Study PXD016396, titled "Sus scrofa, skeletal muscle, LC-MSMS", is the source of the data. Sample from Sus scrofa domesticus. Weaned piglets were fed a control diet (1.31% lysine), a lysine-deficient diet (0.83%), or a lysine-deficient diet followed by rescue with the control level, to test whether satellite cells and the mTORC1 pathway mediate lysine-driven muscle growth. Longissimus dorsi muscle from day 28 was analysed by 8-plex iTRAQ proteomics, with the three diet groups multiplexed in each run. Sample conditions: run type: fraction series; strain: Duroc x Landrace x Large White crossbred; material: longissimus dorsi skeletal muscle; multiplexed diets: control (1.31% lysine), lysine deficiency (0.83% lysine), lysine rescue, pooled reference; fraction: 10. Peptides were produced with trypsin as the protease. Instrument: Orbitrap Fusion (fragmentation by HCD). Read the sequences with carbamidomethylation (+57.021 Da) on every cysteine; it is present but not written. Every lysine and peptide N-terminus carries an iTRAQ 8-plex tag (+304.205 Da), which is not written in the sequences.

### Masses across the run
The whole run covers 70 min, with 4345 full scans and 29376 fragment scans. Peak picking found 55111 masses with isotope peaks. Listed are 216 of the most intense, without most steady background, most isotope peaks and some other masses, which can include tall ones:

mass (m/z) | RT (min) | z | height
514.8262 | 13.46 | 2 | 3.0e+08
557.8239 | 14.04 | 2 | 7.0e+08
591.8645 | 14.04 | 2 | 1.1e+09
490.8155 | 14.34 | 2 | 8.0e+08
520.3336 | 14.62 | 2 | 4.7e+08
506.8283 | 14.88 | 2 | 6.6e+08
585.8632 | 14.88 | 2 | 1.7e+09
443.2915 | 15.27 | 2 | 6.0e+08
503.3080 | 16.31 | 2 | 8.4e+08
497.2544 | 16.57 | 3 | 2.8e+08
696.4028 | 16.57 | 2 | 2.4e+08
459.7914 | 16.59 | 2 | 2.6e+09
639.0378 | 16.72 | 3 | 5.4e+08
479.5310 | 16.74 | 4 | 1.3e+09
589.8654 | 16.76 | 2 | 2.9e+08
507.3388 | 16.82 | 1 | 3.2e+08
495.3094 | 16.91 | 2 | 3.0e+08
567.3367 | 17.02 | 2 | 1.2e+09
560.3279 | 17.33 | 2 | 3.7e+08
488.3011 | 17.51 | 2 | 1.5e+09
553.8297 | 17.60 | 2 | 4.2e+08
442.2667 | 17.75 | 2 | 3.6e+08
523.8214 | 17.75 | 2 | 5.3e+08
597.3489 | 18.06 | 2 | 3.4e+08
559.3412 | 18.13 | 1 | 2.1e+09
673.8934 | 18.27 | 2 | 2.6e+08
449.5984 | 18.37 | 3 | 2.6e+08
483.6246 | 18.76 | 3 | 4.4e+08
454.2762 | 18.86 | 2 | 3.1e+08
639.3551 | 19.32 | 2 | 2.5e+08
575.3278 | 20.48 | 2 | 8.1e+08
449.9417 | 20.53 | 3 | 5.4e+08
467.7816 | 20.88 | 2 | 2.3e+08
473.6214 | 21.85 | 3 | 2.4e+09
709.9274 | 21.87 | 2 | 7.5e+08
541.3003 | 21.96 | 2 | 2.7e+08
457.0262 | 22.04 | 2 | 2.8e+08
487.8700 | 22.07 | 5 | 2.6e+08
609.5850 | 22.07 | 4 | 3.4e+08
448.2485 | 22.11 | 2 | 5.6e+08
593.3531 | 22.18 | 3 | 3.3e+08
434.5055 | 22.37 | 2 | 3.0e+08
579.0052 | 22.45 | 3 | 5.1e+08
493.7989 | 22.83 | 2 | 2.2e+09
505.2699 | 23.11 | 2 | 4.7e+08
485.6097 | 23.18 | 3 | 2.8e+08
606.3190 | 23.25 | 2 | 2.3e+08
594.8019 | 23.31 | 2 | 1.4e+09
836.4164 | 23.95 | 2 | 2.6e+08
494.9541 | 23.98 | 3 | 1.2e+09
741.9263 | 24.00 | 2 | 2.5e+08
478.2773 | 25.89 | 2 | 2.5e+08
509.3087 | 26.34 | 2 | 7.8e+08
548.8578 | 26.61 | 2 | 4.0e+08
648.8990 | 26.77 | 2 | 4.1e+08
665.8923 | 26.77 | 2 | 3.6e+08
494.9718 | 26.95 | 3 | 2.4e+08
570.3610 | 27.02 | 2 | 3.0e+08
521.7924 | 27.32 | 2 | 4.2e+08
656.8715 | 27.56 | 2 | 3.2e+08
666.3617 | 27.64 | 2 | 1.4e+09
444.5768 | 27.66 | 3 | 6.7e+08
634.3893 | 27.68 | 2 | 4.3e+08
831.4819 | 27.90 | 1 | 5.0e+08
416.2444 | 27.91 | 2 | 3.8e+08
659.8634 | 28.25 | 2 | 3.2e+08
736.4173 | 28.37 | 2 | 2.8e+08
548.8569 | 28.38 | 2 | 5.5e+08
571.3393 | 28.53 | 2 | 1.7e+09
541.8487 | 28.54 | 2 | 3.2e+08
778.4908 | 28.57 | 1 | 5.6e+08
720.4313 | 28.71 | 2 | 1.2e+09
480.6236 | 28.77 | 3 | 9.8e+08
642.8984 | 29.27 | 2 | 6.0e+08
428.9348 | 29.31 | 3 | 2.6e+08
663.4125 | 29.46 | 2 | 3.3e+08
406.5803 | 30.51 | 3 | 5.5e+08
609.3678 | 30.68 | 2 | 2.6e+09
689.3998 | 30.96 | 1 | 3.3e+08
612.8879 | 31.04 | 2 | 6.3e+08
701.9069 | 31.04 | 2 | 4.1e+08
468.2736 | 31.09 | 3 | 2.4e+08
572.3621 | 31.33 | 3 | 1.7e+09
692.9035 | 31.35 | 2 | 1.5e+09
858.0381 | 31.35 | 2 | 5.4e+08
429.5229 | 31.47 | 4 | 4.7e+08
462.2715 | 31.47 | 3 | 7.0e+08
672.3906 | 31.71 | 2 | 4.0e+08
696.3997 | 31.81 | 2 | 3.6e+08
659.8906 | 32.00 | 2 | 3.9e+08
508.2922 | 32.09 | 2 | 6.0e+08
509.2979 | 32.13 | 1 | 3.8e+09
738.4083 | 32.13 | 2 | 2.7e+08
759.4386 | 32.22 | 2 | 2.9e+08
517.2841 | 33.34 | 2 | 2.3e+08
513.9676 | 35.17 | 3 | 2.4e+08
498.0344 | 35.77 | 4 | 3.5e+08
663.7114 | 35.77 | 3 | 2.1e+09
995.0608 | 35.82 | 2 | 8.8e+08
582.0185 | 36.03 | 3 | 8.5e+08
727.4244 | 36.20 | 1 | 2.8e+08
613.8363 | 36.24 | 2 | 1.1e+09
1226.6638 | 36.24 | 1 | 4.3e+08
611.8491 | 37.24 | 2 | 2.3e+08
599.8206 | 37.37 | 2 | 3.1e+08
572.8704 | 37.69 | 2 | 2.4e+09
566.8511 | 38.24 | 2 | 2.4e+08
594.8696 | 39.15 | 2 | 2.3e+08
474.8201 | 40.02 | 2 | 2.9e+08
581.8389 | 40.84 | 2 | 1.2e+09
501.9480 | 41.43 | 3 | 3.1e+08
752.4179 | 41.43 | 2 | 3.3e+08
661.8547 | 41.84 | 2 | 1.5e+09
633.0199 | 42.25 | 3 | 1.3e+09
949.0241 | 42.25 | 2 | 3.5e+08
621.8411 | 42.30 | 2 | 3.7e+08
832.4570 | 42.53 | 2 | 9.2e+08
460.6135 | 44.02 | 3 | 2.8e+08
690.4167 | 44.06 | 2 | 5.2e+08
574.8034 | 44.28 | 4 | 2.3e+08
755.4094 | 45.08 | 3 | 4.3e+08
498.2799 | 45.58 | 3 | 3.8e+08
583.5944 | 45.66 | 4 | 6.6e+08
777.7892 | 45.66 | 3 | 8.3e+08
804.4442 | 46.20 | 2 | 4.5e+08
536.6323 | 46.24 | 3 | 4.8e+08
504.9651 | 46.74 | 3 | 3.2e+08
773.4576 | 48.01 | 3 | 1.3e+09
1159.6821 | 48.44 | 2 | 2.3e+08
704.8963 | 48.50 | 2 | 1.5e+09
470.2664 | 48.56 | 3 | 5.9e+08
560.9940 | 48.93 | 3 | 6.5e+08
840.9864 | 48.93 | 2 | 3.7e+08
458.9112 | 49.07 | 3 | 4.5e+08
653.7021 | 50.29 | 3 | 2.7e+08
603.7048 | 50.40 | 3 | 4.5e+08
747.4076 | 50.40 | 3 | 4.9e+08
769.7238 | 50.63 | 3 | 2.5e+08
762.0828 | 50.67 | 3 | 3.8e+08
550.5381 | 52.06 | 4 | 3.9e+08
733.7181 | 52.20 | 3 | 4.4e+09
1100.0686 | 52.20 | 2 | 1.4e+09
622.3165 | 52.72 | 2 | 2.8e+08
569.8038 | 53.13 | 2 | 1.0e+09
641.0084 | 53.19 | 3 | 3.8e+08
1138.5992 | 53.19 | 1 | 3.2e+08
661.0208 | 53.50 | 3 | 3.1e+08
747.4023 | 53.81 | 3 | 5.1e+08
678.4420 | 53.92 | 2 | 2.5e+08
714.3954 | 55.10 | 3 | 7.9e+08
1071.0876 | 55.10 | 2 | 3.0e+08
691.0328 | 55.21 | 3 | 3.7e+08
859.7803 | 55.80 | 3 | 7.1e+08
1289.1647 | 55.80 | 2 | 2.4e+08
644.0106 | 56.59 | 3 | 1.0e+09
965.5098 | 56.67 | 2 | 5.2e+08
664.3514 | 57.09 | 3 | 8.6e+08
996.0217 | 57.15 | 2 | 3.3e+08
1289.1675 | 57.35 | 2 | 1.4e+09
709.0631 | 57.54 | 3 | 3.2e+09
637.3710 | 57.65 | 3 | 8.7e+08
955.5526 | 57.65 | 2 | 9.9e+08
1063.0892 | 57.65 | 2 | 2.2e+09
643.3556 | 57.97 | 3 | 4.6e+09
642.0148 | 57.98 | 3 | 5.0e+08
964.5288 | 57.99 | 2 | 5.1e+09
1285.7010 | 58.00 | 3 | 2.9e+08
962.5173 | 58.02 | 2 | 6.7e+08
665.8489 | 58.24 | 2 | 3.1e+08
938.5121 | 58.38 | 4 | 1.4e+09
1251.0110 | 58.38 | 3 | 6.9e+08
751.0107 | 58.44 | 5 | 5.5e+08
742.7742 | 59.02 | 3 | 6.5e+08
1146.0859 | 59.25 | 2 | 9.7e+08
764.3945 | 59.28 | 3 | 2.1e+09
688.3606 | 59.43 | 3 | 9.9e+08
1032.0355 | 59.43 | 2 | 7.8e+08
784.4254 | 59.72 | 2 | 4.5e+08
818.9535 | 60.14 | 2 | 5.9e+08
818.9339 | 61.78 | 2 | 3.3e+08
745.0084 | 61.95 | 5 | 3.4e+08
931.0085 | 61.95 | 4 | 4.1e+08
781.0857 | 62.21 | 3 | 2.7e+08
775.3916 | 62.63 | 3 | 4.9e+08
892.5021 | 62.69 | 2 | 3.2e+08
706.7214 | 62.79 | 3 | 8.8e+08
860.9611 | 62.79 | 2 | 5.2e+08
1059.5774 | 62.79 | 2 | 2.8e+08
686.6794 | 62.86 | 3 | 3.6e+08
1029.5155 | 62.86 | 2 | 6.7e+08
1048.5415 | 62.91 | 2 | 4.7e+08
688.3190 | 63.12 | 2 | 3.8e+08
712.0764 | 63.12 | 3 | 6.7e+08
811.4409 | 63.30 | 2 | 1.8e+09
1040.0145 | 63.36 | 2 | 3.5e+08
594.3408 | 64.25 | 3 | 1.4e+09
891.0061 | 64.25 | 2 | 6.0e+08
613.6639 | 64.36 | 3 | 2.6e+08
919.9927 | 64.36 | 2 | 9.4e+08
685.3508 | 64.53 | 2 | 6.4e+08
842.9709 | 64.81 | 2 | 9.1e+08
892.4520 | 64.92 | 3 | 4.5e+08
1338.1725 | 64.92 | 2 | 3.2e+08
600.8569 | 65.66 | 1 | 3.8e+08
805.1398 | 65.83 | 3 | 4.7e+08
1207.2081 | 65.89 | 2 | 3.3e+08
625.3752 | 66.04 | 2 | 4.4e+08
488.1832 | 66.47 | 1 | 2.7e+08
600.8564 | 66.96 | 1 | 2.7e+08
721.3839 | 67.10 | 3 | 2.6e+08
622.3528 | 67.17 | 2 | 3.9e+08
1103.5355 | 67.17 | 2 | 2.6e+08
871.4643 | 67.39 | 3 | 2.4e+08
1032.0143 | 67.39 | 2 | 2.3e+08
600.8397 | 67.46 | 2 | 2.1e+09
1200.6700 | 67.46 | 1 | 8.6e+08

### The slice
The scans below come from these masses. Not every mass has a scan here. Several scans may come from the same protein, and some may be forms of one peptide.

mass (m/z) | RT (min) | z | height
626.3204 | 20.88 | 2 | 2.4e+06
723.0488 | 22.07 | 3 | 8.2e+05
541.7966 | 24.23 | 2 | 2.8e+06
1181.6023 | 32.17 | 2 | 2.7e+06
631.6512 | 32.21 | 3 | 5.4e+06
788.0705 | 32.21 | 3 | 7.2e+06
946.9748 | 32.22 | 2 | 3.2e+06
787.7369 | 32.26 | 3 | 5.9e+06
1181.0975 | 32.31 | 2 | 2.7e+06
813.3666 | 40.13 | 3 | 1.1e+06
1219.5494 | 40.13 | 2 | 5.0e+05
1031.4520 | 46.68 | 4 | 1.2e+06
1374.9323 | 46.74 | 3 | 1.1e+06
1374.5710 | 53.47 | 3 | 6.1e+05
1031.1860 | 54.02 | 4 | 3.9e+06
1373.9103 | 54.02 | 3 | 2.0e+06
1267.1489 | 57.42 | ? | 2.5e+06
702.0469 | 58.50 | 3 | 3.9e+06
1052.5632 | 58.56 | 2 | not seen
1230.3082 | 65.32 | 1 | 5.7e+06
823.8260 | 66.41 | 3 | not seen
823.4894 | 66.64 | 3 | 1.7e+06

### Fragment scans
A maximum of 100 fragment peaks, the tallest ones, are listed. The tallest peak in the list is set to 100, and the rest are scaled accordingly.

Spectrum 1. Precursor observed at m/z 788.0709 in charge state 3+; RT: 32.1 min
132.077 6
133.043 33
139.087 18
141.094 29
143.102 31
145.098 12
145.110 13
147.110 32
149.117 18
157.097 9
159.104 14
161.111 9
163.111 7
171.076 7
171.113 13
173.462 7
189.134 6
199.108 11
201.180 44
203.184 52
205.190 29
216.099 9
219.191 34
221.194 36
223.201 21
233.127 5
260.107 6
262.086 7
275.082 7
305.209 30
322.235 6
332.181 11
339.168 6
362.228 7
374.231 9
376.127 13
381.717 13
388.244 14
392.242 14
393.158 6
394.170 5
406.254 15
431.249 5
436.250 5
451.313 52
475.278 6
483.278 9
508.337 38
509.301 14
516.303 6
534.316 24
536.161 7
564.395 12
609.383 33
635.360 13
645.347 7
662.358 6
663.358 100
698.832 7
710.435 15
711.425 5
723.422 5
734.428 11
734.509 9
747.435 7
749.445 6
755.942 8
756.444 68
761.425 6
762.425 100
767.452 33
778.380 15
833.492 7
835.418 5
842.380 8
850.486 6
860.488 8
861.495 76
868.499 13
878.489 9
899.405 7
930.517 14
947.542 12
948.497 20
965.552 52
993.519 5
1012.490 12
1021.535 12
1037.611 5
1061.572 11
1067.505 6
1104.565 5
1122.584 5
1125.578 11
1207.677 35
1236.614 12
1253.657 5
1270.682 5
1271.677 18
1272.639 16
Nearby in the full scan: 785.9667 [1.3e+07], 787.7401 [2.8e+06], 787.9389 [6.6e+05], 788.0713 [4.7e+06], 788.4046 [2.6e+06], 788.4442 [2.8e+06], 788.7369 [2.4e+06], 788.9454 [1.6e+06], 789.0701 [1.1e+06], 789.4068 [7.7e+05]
Putative IDs:
1. TQEVVCTNCPTGTTGK as its M+1 isotope 99%
Protein: Laminin subunit gamma-1 (LAMC1, A0A8D0REQ7)
Peaks accounted for: 762.425 (b4), 663.358 (b3), 861.495 (b5), 451.313 (y1), 965.552 (y7), 508.337 (y2), 133.043 (immonium C(cam)), 609.383 (y3), 767.452 (y5), 305.209 (whole tag), 534.316 (b2), 406.254 (b1), 710.435 (y4), 868.499 (y6), 635.360 (a3), 376.127 (CTN internal), 947.542 (y7-H2O), 1236.614 (b8), 1125.578 (y8), 734.428 (a4), 483.278 (y7++), 645.347 (b3-H2O), 749.445 (y5-H2O), 850.486 (y6-H2O), 516.303 (b2-H2O), 1104.565 (b7-H2O)

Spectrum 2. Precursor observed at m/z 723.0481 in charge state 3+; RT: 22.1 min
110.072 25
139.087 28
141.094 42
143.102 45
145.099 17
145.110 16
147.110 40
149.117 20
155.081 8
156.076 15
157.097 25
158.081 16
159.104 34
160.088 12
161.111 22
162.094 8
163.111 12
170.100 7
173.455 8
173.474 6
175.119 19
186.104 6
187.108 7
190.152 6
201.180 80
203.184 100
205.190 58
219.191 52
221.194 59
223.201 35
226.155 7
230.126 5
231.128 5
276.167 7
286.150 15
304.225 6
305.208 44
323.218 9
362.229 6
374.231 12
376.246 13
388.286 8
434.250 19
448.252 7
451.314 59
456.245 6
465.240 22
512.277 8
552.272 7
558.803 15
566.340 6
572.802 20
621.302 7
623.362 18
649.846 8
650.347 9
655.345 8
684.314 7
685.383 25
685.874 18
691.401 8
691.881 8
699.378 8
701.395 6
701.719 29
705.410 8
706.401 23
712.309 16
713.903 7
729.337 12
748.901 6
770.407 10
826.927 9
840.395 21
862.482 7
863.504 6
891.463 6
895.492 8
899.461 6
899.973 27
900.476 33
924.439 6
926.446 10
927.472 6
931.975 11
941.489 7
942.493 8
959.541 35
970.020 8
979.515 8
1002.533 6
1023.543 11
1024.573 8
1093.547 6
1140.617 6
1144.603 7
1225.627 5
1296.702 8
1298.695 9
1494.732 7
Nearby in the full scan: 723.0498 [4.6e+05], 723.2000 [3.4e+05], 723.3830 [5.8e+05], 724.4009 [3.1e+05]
Putative IDs:
1. CSCKPGVM(ox)GDK 90%
Protein: Laminin subunit gamma-1 (LAMC1, A0A8D0REQ7)
Peaks accounted for: 451.314 (y1), 959.541 (y7-CH4SO), 701.719 (precursor-CH4SO+++), 706.401 (y4-CH4SO), 465.240 (b1), 572.802 (b4++), 623.362 (y3), 712.309 (b3), 1023.543 (y7), 770.407 (y4), 650.347 (b6++ iso1), 1298.695 (b6), 699.378 (b7++), 512.277 (y7++), 649.846 (b6++), 684.314 (a3), 552.272 (b2), 1144.603 (b4), 566.340 (y2)

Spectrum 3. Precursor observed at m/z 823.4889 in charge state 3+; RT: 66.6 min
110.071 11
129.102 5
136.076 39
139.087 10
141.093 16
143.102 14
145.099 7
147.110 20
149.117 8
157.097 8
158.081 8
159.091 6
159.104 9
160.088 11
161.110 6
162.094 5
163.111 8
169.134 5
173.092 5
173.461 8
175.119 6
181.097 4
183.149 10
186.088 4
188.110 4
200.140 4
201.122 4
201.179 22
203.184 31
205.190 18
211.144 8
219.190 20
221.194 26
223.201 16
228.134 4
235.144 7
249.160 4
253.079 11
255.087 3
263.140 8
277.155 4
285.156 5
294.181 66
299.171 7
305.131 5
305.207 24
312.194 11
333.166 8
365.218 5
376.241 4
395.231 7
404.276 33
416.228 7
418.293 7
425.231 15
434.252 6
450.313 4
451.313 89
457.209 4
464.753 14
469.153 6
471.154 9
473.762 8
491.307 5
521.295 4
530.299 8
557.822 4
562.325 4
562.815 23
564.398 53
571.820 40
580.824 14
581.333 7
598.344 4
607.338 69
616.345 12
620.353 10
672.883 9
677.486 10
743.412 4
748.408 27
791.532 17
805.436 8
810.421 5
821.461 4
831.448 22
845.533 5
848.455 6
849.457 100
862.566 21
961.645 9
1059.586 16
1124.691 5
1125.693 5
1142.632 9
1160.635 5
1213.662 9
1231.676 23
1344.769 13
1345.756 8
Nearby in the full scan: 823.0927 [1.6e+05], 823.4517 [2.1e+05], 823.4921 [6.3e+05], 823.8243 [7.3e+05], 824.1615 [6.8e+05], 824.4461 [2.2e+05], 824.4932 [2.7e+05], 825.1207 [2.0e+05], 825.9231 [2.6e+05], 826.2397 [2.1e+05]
Putative IDs:
1. VSEQTPLTALYVANLIK 99%
Protein: Aldehyde dehydrogenase, mitochondrial (ALDH2, Q2XQV4)
Peaks accounted for: 849.457 (b5), 451.313 (y1), 564.398 (y2), 136.076 (immonium Y), 404.276 (b1), 748.408 (b4), 1231.676 (b9), 831.448 (b5-H2O), 862.566 (y5), 791.532 (y4), 1059.586 (b7), 1344.769 (b10), 620.353 (b3), 677.486 (y3), 961.645 (y6), 1213.662 (b9-H2O), 1142.632 (b8-H2O), 299.171 (ANL internal), 285.156 (VAN internal), 1160.635 (b8), 491.307 (b2), 845.533 (y5-NH3), 1125.693 (y7 iso1), 1124.691 (y7), 821.461 (a5)

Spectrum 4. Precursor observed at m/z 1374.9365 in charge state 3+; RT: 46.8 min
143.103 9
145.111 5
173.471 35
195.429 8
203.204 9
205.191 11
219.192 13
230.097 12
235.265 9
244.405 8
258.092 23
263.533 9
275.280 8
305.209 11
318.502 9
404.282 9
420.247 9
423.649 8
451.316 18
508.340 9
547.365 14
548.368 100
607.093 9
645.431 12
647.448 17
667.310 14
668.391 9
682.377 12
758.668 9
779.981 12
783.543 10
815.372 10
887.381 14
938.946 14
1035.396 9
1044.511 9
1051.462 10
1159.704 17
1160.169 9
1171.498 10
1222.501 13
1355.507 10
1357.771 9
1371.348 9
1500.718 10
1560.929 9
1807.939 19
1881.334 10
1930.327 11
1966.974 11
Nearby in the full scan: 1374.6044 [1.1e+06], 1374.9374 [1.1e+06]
Putative IDs:
1. CSDGYYGDSTVGTSSDCQPCPCPGGSSCAVVPK as its M+2 isotope 60%
Protein: Laminin subunit gamma-1 (LAMC1, A0A8D0REQ7), if the peptide is right
Peaks accounted for: 548.368 (y2), 451.316 (y1), 647.448 (y3), 887.381 (b5), 938.946 (y15++), 667.310 (b3), 1222.501 (b8), 305.209 (whole tag)

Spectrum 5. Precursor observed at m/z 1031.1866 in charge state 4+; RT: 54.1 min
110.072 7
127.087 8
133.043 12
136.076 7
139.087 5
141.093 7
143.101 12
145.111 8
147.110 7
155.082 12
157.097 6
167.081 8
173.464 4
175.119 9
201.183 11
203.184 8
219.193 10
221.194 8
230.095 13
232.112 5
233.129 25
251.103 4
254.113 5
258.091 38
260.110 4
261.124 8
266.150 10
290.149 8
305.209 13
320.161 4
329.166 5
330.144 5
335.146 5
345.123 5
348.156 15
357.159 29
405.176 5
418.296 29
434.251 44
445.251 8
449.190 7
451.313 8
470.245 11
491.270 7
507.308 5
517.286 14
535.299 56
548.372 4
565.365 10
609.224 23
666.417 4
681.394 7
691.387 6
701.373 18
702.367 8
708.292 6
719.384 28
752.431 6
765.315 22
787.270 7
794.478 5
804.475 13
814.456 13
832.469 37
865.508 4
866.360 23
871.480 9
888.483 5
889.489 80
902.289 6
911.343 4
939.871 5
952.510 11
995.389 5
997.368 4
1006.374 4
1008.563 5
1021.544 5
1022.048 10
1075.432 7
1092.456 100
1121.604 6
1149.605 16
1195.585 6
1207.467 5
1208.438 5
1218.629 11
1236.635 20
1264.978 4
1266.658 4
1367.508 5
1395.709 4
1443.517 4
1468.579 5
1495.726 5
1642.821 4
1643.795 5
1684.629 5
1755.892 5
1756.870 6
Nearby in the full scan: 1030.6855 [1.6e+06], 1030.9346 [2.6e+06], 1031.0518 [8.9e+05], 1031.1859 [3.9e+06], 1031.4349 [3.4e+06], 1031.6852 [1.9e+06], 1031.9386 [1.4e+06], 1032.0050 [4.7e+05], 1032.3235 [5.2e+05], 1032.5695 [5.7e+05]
Putative IDs:
1. ETPSLGPYSPCVLCTCN(deam)GHSETCDPETGVCNCR as its M+2 isotope 75%
2. ETPSLGPYSPCVLCTCNGHSETCDPETGVCNCR as its M+3 isotope 15%
Protein: Laminin subunit gamma-1 (LAMC1, A0A8D0REQ7)
Peaks accounted for, assuming the first: 1092.456 (y9), 889.489 (b6), 535.299 (b2), 434.251 (b1), 258.091 (PC internal), 832.469 (b5), 357.159 (PCV internal), 719.384 (b4), 233.129 (PY-CO internal), 866.360 (y7), 609.224 (y4), 765.315 (y6), 1236.635 (b9), 701.373 (b4-H2O), 1149.605 (b8), 348.156 (PYS internal), 517.286 (b2-H2O), 804.475 (a5), 230.095 (PC-CO internal), 814.456 (b5-H2O), 305.209 (whole tag), 155.082 (GP internal), 133.043 (immonium C(cam)), 1218.629 (b9-H2O), 470.245 (PCVL internal), 175.119 (y1), 871.480 (b6-H2O), 261.124 (PY internal), 127.087 (GP-CO internal), 136.076 (immonium Y), 110.072 (immonium H), 1075.432 (y9-NH3), 449.190 (y3), 708.292 (y5), 1121.604 (a8), 691.387 (a4), 157.097 (GV internal), 995.389 (y8), 345.123 (SPC internal), 1468.579 (y12), 1684.629 (y14), 405.176 (GPYS internal), 939.871 (y16++), 330.144 (PYS-H2O internal), 1207.467 (y10), 335.146 (y2), 507.308 (a2), 1367.508 (y11), 997.368 (y17++), 251.103 (YS internal), 911.343 (y15++)

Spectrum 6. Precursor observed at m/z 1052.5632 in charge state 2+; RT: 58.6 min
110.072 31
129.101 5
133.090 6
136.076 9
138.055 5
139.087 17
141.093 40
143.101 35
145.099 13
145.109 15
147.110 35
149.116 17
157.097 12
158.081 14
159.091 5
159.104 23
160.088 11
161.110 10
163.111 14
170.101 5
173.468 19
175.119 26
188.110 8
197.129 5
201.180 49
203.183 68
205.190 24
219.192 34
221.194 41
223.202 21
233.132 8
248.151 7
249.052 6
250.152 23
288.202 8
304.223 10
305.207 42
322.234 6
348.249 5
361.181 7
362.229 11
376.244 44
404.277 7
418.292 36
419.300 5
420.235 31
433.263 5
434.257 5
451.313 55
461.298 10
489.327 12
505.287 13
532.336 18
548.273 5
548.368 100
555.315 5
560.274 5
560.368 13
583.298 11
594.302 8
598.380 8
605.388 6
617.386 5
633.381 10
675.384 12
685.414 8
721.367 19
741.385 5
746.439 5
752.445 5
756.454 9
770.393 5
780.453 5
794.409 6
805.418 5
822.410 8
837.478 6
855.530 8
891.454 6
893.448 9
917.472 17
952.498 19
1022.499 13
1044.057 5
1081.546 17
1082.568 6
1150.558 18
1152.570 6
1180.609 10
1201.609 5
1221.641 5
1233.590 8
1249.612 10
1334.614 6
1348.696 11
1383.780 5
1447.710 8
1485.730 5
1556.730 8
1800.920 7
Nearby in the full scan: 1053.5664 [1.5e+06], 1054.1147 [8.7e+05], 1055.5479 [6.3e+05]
Putative IDs:
1. LNTFGDEVFNDPK 99%
Protein: Laminin subunit gamma-1 (LAMC1, A0A8D0REQ7)
Peaks accounted for: 548.368 (y2), 451.313 (y1), 418.292 (b1), 952.498 (b6), 532.336 (b2), 1081.546 (b7), 1249.612 (y8-H2O), 1180.609 (b8), 633.381 (b3), 1556.730 (b11), 837.478 (b5), 605.388 (a3), 780.453 (b4), 1044.057 (precursor-NH3++)

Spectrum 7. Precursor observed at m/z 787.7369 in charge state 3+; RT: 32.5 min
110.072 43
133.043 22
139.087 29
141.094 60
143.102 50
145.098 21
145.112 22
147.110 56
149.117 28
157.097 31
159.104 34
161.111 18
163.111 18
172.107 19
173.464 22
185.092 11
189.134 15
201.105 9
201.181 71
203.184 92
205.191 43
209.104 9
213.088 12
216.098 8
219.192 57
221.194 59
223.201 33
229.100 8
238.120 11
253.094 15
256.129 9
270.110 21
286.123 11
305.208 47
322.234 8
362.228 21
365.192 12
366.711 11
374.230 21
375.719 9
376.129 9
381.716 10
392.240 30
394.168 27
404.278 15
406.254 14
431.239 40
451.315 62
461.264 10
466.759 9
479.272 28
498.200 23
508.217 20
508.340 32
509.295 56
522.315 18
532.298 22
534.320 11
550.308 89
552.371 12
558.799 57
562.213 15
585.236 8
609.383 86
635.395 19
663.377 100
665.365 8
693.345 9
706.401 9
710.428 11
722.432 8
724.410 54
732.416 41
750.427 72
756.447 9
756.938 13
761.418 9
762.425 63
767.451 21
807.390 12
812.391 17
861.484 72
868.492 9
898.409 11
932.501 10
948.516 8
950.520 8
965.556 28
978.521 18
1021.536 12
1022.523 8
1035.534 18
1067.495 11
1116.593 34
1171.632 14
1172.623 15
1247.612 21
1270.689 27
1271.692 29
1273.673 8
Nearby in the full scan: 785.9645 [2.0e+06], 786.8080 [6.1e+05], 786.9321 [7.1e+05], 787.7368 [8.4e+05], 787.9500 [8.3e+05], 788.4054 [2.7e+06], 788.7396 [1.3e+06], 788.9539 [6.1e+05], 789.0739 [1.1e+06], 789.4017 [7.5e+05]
Putative IDs:
1. TQEVVCTNCPTGTTGK 99%
Protein: Laminin subunit gamma-1 (LAMC1, A0A8D0REQ7)
Peaks accounted for: 609.383 (y3), 861.484 (b5), 750.427 (y5-NH3), 762.425 (b4), 451.315 (y1), 305.208 (whole tag), 508.340 (y2), 965.556 (y7), 133.043 (immonium C(cam)), 767.451 (y5), 406.254 (b1), 1021.536 (b6), 710.428 (y4), 534.320 (b2), 375.719 (y5-NH3++), 868.492 (y6), 948.516 (y7-NH3)

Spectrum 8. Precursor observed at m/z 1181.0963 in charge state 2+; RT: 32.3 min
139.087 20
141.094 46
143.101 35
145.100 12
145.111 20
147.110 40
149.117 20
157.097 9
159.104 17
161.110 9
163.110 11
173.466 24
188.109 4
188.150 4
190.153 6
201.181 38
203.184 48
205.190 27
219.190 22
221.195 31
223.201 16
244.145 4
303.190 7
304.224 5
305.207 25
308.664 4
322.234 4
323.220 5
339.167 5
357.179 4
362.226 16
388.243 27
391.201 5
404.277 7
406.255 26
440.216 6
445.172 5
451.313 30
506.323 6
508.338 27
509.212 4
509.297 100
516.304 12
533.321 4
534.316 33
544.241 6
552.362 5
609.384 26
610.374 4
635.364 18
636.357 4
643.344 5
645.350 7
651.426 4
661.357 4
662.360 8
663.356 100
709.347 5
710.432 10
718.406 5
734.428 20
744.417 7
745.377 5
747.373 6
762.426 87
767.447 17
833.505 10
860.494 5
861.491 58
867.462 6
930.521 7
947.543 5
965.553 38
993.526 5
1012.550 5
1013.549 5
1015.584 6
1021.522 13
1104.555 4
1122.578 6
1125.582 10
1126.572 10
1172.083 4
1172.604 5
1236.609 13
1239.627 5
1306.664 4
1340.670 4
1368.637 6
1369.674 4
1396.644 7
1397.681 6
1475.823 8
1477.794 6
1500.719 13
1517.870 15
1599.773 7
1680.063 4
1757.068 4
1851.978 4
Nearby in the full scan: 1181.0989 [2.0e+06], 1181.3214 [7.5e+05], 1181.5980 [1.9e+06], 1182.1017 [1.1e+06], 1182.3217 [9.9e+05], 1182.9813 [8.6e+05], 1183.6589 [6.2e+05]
The same neutral mass as scan 7, at another charge and at about the same time. Shared peaks include that scan's b5, b6, y1, y2, y3, y4, y5 and y7.
Putative IDs:
1. TQEVVCTNCPTGTTGK 99%
Protein: Laminin subunit gamma-1 (LAMC1, A0A8D0REQ7)
Peaks accounted for: 663.356 (b3), 762.426 (b4), 861.491 (b5), 965.553 (y7), 534.316 (b2), 451.313 (y1), 508.338 (y2), 609.384 (y3), 406.255 (b1), 734.428 (a4), 635.364 (a3), 767.447 (y5), 1236.609 (b8), 1021.522 (b6), 1500.719 (y11), 516.304 (b2-H2O), 1125.582 (y8), 833.505 (a5), 710.432 (y4), 645.350 (b3-H2O), 1396.644 (b9), 1599.773 (y12), 744.417 (b4-H2O), 506.323 (a2), 1122.578 (b7), 947.543 (y7-H2O), 993.526 (a6), 1239.627 (y9), 1340.670 (y10), 1104.555 (b7-H2O), 1172.083 (precursor-H2O++)

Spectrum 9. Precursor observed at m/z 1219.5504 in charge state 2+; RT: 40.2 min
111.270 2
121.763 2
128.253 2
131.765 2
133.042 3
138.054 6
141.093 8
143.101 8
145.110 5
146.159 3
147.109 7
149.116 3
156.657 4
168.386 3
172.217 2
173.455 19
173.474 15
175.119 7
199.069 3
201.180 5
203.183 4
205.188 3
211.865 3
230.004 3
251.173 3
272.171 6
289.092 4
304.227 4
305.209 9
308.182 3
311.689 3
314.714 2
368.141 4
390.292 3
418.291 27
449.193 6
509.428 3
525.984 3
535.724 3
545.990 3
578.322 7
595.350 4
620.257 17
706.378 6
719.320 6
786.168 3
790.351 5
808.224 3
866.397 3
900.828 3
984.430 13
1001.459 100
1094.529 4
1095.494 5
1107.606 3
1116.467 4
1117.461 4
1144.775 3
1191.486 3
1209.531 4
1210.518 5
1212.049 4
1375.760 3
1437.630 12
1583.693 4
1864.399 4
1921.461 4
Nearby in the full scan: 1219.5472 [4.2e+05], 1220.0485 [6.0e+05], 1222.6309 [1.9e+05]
Putative IDs:
1. LCQCNDNIDPNAVGNCNR 99%
Protein: Laminin subunit gamma-1 (LAMC1, A0A8D0REQ7)
Peaks accounted for: 1001.459 (y9), 418.291 (b1), 620.257 (y5), 984.430 (y9-NH3), 1437.630 (b9), 305.209 (whole tag), 578.322 (b2), 175.119 (y1), 706.378 (b3), 719.320 (y6), 449.193 (y3), 1210.518 (precursor-H2O++), 1095.494 (b6), 790.351 (y7), 1117.461 (y10 iso1), 1116.467 (y10), 1209.531 (b7), 289.092 (CQ internal), 133.042 (immonium C(cam)), 866.397 (b4), 390.292 (a1)

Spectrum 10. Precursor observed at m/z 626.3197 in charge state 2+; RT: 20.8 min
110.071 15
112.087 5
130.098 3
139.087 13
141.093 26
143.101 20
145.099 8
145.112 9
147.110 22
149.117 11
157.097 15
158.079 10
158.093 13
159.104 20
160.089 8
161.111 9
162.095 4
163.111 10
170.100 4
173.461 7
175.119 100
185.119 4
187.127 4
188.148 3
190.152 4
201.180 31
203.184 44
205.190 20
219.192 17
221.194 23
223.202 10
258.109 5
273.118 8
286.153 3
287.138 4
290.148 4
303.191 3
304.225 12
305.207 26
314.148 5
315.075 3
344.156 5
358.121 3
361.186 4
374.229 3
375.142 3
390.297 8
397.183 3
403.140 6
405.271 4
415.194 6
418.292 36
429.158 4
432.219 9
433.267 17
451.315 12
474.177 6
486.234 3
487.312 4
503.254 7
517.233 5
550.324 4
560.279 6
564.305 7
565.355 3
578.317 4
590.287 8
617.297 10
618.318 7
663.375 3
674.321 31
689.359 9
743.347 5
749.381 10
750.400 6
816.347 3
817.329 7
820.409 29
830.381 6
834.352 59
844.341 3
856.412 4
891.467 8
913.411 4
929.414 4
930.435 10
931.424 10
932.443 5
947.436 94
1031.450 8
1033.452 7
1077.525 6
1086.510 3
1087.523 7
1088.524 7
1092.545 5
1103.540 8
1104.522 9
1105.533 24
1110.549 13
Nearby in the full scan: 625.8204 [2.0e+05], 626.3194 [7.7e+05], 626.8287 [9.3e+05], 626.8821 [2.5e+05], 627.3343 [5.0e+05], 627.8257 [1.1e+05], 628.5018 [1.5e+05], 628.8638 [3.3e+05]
Putative IDs:
1. LCGGGAAADR 99%
Protein: Aldehyde dehydrogenase, mitochondrial (ALDH2, Q2XQV4)
Peaks accounted for: 175.119 (y1), 834.352 (y9), 418.292 (b1), 674.321 (y8), 158.093 (y1-NH3), 617.297 (y7), 749.381 (b5), 432.219 (y4), 390.297 (a1), 273.118 (y2-NH3), 891.467 (b7), 503.254 (y5), 817.329 (y9-NH3), 415.194 (y4-NH3), 560.279 (y6), 1077.525 (b9), 112.087 (immonium R-NH3), 344.156 (y3-NH3), 258.109 (AAD internal), 578.317 (b2), 550.324 (a2), 290.148 (y2), 361.186 (y3), 816.347 (y9-H2O), 486.234 (y5-NH3)

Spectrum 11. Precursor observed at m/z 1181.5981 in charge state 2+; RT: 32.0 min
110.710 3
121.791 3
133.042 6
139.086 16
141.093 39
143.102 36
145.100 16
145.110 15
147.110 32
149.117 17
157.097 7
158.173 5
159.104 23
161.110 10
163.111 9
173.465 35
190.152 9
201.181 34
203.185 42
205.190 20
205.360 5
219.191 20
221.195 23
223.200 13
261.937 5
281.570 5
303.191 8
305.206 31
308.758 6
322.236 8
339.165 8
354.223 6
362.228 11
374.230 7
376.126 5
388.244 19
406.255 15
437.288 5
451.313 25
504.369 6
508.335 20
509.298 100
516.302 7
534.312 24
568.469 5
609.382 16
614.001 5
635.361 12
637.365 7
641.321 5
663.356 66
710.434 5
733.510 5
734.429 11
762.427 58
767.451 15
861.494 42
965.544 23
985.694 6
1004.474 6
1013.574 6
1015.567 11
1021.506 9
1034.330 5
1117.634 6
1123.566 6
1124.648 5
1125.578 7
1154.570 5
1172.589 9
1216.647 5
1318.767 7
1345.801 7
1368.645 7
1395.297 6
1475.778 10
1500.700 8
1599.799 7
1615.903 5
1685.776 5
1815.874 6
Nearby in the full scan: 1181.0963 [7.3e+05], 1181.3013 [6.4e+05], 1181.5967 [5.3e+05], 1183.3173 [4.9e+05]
Putative IDs:
1. TQEVVCTNCPTGTTGK as its M+1 isotope 99%
Protein: Laminin subunit gamma-1 (LAMC1, A0A8D0REQ7)
Peaks accounted for: 663.356 (b3), 762.427 (b4), 861.494 (b5), 451.313 (y1), 534.312 (b2), 965.544 (y7), 508.335 (y2), 609.382 (y3), 767.451 (y5), 406.255 (b1), 635.361 (a3), 734.429 (a4), 1021.506 (b6), 1172.589 (precursor-NH3++), 1500.700 (y11), 1125.578 (y8), 516.302 (b2-H2O), 133.042 (immonium C(cam)), 376.126 (CTN internal), 710.434 (y4)

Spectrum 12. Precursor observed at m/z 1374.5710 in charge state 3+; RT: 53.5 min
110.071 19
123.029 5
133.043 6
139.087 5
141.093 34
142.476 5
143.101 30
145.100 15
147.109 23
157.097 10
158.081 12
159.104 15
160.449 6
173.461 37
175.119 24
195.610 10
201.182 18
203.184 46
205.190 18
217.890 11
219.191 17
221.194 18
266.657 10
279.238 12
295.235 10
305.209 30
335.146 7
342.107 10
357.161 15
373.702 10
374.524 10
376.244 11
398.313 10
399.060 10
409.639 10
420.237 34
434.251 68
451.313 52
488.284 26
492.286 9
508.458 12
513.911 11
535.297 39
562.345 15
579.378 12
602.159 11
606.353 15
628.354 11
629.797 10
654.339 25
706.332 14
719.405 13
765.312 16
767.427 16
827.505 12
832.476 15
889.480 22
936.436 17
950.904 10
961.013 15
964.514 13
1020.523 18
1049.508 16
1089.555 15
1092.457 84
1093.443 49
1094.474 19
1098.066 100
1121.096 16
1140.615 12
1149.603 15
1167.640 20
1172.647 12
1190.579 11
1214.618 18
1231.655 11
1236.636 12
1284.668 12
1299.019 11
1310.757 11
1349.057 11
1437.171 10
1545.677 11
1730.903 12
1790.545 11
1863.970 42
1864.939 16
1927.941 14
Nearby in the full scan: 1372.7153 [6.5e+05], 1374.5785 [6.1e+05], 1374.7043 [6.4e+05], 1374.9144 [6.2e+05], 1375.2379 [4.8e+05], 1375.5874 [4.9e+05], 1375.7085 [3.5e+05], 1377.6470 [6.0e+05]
Putative IDs:
1. ETPSLGPYSPCVLCTCN(deam)GHSETCDPETGVCNCR as its M+2 isotope 85%
2. ETPSLGPYSPCVLCTCNGHSETCDPETGVCNCR as its M+3 isotope 5%
Protein: Laminin subunit gamma-1 (LAMC1, A0A8D0REQ7)
Peaks accounted for, assuming the first: 1092.457 (y9), 434.251 (b1), 535.297 (b2), 305.209 (whole tag), 175.119 (y1), 889.480 (b6), 110.071 (immonium H), 765.312 (y6), 832.476 (b5), 1149.603 (b8), 1236.636 (b9), 335.146 (y2), 133.043 (immonium C(cam))

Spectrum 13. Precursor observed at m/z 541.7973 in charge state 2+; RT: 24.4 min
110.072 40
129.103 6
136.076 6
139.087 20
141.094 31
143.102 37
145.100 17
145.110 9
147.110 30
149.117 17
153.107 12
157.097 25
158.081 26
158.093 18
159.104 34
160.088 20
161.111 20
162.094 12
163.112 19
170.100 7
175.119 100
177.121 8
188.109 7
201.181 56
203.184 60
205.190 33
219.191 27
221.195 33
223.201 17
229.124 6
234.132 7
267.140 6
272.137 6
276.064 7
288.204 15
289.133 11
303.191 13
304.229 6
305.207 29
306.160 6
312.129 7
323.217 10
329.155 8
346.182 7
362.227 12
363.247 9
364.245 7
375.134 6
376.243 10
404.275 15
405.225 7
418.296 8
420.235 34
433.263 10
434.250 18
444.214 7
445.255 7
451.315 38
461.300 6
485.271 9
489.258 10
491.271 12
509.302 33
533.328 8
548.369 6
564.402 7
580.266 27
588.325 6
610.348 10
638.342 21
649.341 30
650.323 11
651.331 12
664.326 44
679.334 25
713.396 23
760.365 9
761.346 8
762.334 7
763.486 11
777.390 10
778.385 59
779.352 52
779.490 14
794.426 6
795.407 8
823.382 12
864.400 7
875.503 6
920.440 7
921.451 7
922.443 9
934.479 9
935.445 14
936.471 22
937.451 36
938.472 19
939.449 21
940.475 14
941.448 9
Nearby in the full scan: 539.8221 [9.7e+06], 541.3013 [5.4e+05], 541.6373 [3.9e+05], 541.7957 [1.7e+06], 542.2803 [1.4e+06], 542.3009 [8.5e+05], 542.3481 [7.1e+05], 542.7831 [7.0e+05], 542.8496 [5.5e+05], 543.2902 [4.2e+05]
Putative IDs:
1. EGFVGNR 70%
Protein: Laminin subunit gamma-1 (LAMC1, A0A8D0REQ7), if the peptide is right
Peaks accounted for: 175.119 (y1), 649.341 (y6), 638.342 (b3), 158.093 (y1-NH3), 434.250 (b1), 491.271 (b2), 610.348 (a3), 329.155 (y3-NH3), 346.182 (y3), 445.255 (y4), 272.137 (y2-NH3), 794.426 (b5)

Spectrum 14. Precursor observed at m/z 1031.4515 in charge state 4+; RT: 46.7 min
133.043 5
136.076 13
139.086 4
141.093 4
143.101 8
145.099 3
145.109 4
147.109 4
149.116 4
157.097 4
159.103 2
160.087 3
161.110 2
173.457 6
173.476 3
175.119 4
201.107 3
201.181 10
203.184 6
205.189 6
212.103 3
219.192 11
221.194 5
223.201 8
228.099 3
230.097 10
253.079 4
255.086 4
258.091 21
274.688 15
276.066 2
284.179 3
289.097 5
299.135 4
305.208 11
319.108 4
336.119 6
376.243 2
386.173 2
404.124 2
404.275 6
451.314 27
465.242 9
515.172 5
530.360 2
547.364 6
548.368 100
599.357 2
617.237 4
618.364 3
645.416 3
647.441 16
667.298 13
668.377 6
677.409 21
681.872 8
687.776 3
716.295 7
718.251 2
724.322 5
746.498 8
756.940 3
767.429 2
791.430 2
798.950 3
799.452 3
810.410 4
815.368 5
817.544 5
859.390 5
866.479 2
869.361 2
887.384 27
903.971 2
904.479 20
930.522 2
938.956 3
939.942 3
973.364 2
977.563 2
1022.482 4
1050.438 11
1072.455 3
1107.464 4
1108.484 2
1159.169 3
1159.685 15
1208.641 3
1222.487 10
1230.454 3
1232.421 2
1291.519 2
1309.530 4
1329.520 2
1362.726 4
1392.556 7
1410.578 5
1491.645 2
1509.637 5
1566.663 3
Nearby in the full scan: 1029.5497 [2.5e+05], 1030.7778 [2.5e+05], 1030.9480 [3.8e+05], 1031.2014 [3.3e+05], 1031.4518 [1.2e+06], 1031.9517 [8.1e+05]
Putative IDs:
1. CSDGYYGDSTVGTSSDCQPCPCPGGSSCAVVPK as its M+2 isotope 95%
Protein: Laminin subunit gamma-1 (LAMC1, A0A8D0REQ7)
Peaks accounted for: 548.368 (y2), 887.384 (b5), 451.314 (y1), 258.091 (PC internal), 647.441 (y3), 274.688 (y2++), 136.076 (immonium Y), 667.298 (b3), 1050.438 (b6), 305.208 (whole tag), 230.097 (PC-CO internal), 1222.487 (b8), 465.242 (b1), 681.872 (y11++), 746.498 (y4), 1392.556 (b10-H2O), 336.119 (DGY internal), 133.043 (immonium C(cam)), 515.172 (PCPC internal), 724.322 (b4), 1410.578 (b10), 289.097 (CQ internal), 859.390 (a5), 1509.637 (b11), 817.544 (y5), 1107.464 (b7), 1362.726 (y11), 810.410 (y13++), 299.135 (PGGS internal), 1309.530 (b9), 319.108 (SCA internal), 157.097 (VG internal), 212.103 (PGG internal), 938.956 (y15++), 1566.663 (b12), 1208.641 (y9), 404.124 (DCQ internal), 977.563 (y6), 276.066 (DC internal), 869.361 (b5-H2O), 530.360 (y2-H2O), 1491.645 (b11-H2O), 1291.519 (b9-H2O)

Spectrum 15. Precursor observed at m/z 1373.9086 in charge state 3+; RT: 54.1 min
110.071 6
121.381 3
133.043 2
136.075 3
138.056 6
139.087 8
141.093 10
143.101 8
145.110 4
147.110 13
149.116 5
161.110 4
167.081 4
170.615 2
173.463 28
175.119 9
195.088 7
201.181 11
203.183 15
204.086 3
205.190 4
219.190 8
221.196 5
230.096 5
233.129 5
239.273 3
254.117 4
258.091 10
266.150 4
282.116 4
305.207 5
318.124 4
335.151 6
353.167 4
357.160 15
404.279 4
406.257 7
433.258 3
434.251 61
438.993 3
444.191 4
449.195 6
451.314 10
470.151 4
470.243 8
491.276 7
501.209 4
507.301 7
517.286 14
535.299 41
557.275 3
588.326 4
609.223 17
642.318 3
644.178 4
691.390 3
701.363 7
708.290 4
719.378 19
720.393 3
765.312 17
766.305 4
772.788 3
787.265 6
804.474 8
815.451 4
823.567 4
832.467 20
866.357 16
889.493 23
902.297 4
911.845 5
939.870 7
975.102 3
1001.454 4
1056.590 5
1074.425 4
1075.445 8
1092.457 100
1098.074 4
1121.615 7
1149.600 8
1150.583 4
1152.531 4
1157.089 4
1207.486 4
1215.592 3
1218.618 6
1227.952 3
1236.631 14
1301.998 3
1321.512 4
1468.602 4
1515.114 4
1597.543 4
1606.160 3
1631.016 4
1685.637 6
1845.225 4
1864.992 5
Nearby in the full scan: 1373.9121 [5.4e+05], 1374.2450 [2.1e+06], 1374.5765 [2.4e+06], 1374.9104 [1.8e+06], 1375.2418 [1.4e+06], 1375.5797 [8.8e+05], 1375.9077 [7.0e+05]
Putative IDs:
1. ETPSLGPYSPCVLCTCN(deam)GHSETCDPETGVCNCR 75%
2. ETPSLGPYSPCVLCTCNGHSETCDPETGVCNCR as its M+1 isotope 15%
Protein: Laminin subunit gamma-1 (LAMC1, A0A8D0REQ7)
Peaks accounted for, assuming the first: 1092.457 (y9), 434.251 (b1), 535.299 (b2), 889.493 (b6), 832.467 (b5), 719.378 (b4), 609.223 (y4), 765.312 (y6), 866.357 (y7), 357.160 (PCV internal), 517.286 (b2-H2O), 1236.631 (b9), 258.091 (PC internal), 175.119 (y1), 1149.600 (b8), 1075.445 (y9-NH3), 804.474 (a5), 470.243 (PCVL internal), 507.301 (a2), 939.870 (y16++), 406.257 (a1), 195.088 (GH internal), 1121.615 (a8), 1218.618 (b9-H2O), 110.071 (immonium H), 335.151 (y2), 449.195 (y3), 230.096 (PC-CO internal), 444.191 (SPCV internal), 708.290 (y5), 1207.486 (y10), 1074.425 (y9-H2O), 318.124 (y2-NH3), 691.390 (a4), 136.075 (immonium Y), 133.043 (immonium C(cam))

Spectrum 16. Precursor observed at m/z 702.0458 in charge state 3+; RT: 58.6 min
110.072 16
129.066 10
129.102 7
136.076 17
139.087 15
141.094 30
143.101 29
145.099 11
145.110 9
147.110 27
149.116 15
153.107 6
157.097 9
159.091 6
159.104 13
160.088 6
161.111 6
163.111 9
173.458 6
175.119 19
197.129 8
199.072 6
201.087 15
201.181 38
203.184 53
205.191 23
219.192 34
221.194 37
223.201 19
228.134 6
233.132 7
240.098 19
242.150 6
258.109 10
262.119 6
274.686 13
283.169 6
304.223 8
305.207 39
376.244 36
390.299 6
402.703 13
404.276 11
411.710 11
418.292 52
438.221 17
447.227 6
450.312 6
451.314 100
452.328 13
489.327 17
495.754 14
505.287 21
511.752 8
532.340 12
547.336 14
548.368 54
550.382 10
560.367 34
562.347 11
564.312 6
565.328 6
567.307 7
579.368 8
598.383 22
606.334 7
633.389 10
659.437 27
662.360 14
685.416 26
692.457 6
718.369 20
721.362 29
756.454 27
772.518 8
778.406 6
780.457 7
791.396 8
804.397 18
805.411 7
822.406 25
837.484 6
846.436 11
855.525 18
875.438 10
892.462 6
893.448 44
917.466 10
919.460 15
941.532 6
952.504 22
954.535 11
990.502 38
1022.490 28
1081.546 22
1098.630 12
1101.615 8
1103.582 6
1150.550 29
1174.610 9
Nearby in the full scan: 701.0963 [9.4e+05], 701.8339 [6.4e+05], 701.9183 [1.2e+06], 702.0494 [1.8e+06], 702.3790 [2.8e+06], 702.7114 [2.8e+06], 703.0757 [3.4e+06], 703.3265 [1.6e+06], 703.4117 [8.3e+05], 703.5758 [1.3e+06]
The same neutral mass as scan 6, at another charge and at about the same time. Recurring here: that scan's b2, b3, b4, b5, b6, b7, y1 and y2.
Putative IDs:
1. LNTFGDEVFNDPK 99%
Protein: Laminin subunit gamma-1 (LAMC1, A0A8D0REQ7)
Peaks accounted for: 451.314 (y1), 548.368 (y2), 418.292 (b1), 952.504 (b6), 1081.546 (b7), 274.686 (y2++), 532.340 (b2), 633.389 (b3), 780.457 (b4), 390.299 (a1), 837.484 (b5)
Probably co-isolated: AIAVLTSGGDAQGMNAAVR [z=3] - 175.119 (y1), 560.367 (b3), 659.437 (b4), 718.369 (y7), 772.518 (b5), 917.466 (y9)

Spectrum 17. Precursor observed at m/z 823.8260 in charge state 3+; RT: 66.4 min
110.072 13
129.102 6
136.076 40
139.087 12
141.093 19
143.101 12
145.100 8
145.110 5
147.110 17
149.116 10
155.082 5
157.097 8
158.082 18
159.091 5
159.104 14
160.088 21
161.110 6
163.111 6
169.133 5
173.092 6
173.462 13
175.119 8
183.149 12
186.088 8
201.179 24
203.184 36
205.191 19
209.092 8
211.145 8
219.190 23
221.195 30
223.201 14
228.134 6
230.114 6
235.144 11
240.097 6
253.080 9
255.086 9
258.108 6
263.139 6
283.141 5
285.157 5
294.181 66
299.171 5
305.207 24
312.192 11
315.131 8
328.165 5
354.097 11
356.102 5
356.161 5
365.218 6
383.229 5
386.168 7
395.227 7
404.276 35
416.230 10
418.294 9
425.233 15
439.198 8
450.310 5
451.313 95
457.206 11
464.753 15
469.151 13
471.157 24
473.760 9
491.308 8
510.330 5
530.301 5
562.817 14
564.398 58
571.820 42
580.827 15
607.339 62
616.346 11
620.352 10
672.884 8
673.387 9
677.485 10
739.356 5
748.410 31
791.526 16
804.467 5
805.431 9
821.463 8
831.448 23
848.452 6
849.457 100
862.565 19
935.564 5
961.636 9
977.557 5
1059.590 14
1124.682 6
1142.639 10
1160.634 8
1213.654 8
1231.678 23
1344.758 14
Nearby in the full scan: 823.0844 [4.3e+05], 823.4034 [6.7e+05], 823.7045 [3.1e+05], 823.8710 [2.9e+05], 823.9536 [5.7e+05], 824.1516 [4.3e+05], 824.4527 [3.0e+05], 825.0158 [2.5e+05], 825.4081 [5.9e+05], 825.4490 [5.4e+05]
Putative IDs:
1. VSEQTPLTALYVANLIK as its M+1 isotope 99%
Protein: Aldehyde dehydrogenase, mitochondrial (ALDH2, Q2XQV4)
Peaks accounted for: 849.457 (b5), 451.313 (y1), 294.181 (TPL-H2O internal), 564.398 (y2), 136.076 (immonium Y), 404.276 (b1), 748.410 (b4), 1231.678 (b9), 831.448 (b5-H2O), 862.565 (y5), 791.526 (y4), 1344.758 (b10), 1059.590 (b7), 312.192 (TPL internal), 620.352 (b3), 677.485 (y3), 1142.639 (b8-H2O), 961.636 (y6), 1160.634 (b8), 491.308 (b2), 821.463 (a5), 1213.654 (b9-H2O), 1124.682 (y7), 299.171 (ANL internal), 383.229 (PLTA internal)

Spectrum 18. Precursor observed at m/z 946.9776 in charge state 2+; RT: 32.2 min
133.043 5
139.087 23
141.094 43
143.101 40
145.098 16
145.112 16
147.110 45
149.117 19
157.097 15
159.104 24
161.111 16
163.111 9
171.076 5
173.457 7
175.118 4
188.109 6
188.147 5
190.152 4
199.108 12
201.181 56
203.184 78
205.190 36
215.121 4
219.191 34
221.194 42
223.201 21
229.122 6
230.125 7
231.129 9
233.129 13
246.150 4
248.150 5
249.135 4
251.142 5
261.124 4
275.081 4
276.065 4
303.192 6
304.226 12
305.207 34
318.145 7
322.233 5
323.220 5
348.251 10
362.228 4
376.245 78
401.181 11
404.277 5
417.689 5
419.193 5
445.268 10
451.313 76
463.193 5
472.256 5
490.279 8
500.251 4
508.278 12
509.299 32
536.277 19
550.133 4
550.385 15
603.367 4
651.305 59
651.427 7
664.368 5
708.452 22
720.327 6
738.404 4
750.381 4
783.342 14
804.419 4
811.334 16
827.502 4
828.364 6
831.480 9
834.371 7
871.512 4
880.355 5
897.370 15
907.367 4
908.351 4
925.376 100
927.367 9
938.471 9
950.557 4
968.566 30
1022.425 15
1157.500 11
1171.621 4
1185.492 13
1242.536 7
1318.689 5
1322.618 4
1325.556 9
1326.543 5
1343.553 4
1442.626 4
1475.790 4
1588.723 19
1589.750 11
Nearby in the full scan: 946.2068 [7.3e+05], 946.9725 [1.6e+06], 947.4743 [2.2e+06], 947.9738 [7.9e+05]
Putative IDs:
1. ACDCNPYGTVK 99%
Protein: Laminin subunit gamma-1 (LAMC1, A0A8D0REQ7)
Peaks accounted for: 925.376 (b5), 376.245 (b1), 451.313 (y1), 651.305 (b3), 968.566 (y6), 708.452 (y4), 536.277 (b2), 811.334 (b4), 550.385 (y2), 1022.425 (b6), 783.342 (a4), 1185.492 (b7), 508.278 (a2), 1157.500 (a7), 348.251 (a1), 1325.556 (b9-H2O), 938.471 (precursor-NH3++), 651.427 (y3), 318.145 (PYG internal), 1326.543 (b9-NH3), 419.193 (PYGT internal), 133.043 (immonium C(cam)), 908.351 (b5-NH3), 1343.553 (b9), 950.557 (y6-H2O), 550.133 (CDCN internal), 871.512 (y5), 1442.626 (b10), 907.367 (b5-H2O)

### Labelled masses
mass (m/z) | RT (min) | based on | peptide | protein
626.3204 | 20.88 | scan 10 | LCGGGAAADR | ALDH2
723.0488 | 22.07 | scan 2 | CSCKPGVM(ox)GDK | LAMC1
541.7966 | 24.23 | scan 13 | EGFVGNR (uncertain) | LAMC1, if the peptide is right
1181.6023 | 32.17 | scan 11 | TQEVVCTNCPTGTTGK as its M+1 isotope | LAMC1
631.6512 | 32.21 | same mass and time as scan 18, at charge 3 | ACDCNPYGTVK | LAMC1
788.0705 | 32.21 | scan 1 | TQEVVCTNCPTGTTGK as its M+1 isotope | LAMC1
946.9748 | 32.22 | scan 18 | ACDCNPYGTVK | LAMC1
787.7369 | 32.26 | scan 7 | TQEVVCTNCPTGTTGK | LAMC1
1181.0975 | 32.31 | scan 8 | TQEVVCTNCPTGTTGK | LAMC1
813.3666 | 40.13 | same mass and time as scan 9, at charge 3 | LCQCNDNIDPNAVGNCNR | LAMC1
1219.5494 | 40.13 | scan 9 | LCQCNDNIDPNAVGNCNR | LAMC1
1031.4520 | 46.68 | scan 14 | CSDGYYGDSTVGTSSDCQPCPCPGGSSCAVVPK as its M+2 isotope | LAMC1
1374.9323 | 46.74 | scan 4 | CSDGYYGDSTVGTSSDCQPCPCPGGSSCAVVPK as its M+2 isotope (uncertain) | LAMC1, if the peptide is right
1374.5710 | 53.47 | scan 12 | ETPSLGPYSPCVLCTCN(deam)GHSETCDPETGVCNCR as its M+2 isotope | LAMC1
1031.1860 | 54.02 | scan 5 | ETPSLGPYSPCVLCTCN(deam)GHSETCDPETGVCNCR as its M+2 isotope (uncertain) | LAMC1
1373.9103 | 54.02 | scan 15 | ETPSLGPYSPCVLCTCN(deam)GHSETCDPETGVCNCR (uncertain) | LAMC1
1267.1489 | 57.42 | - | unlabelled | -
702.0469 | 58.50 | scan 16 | LNTFGDEVFNDPK | LAMC1
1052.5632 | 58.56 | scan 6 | LNTFGDEVFNDPK | LAMC1
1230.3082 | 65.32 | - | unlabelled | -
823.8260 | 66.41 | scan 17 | VSEQTPLTALYVANLIK as its M+1 isotope | ALDH2
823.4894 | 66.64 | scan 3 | VSEQTPLTALYVANLIK | ALDH2

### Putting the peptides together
- Scans 1, 2, 5, 6, 7, 8, 9, 11, 12, 14, 15, 16 and 18: 7 peptides of Laminin subunit gamma-1 (LAMC1, A0A8D0REQ7). These scans cover residues 255-267, 415-425, 710-742, 753-801, 826-843 and 882-892 of its 1608 residues. Scans 4 and 13 may belong here too.
- Scans 3, 10 and 17: 2 peptides of Aldehyde dehydrogenase, mitochondrial (ALDH2, Q2XQV4). These scans cover residues 214-230 and 389-398 of its 521 residues.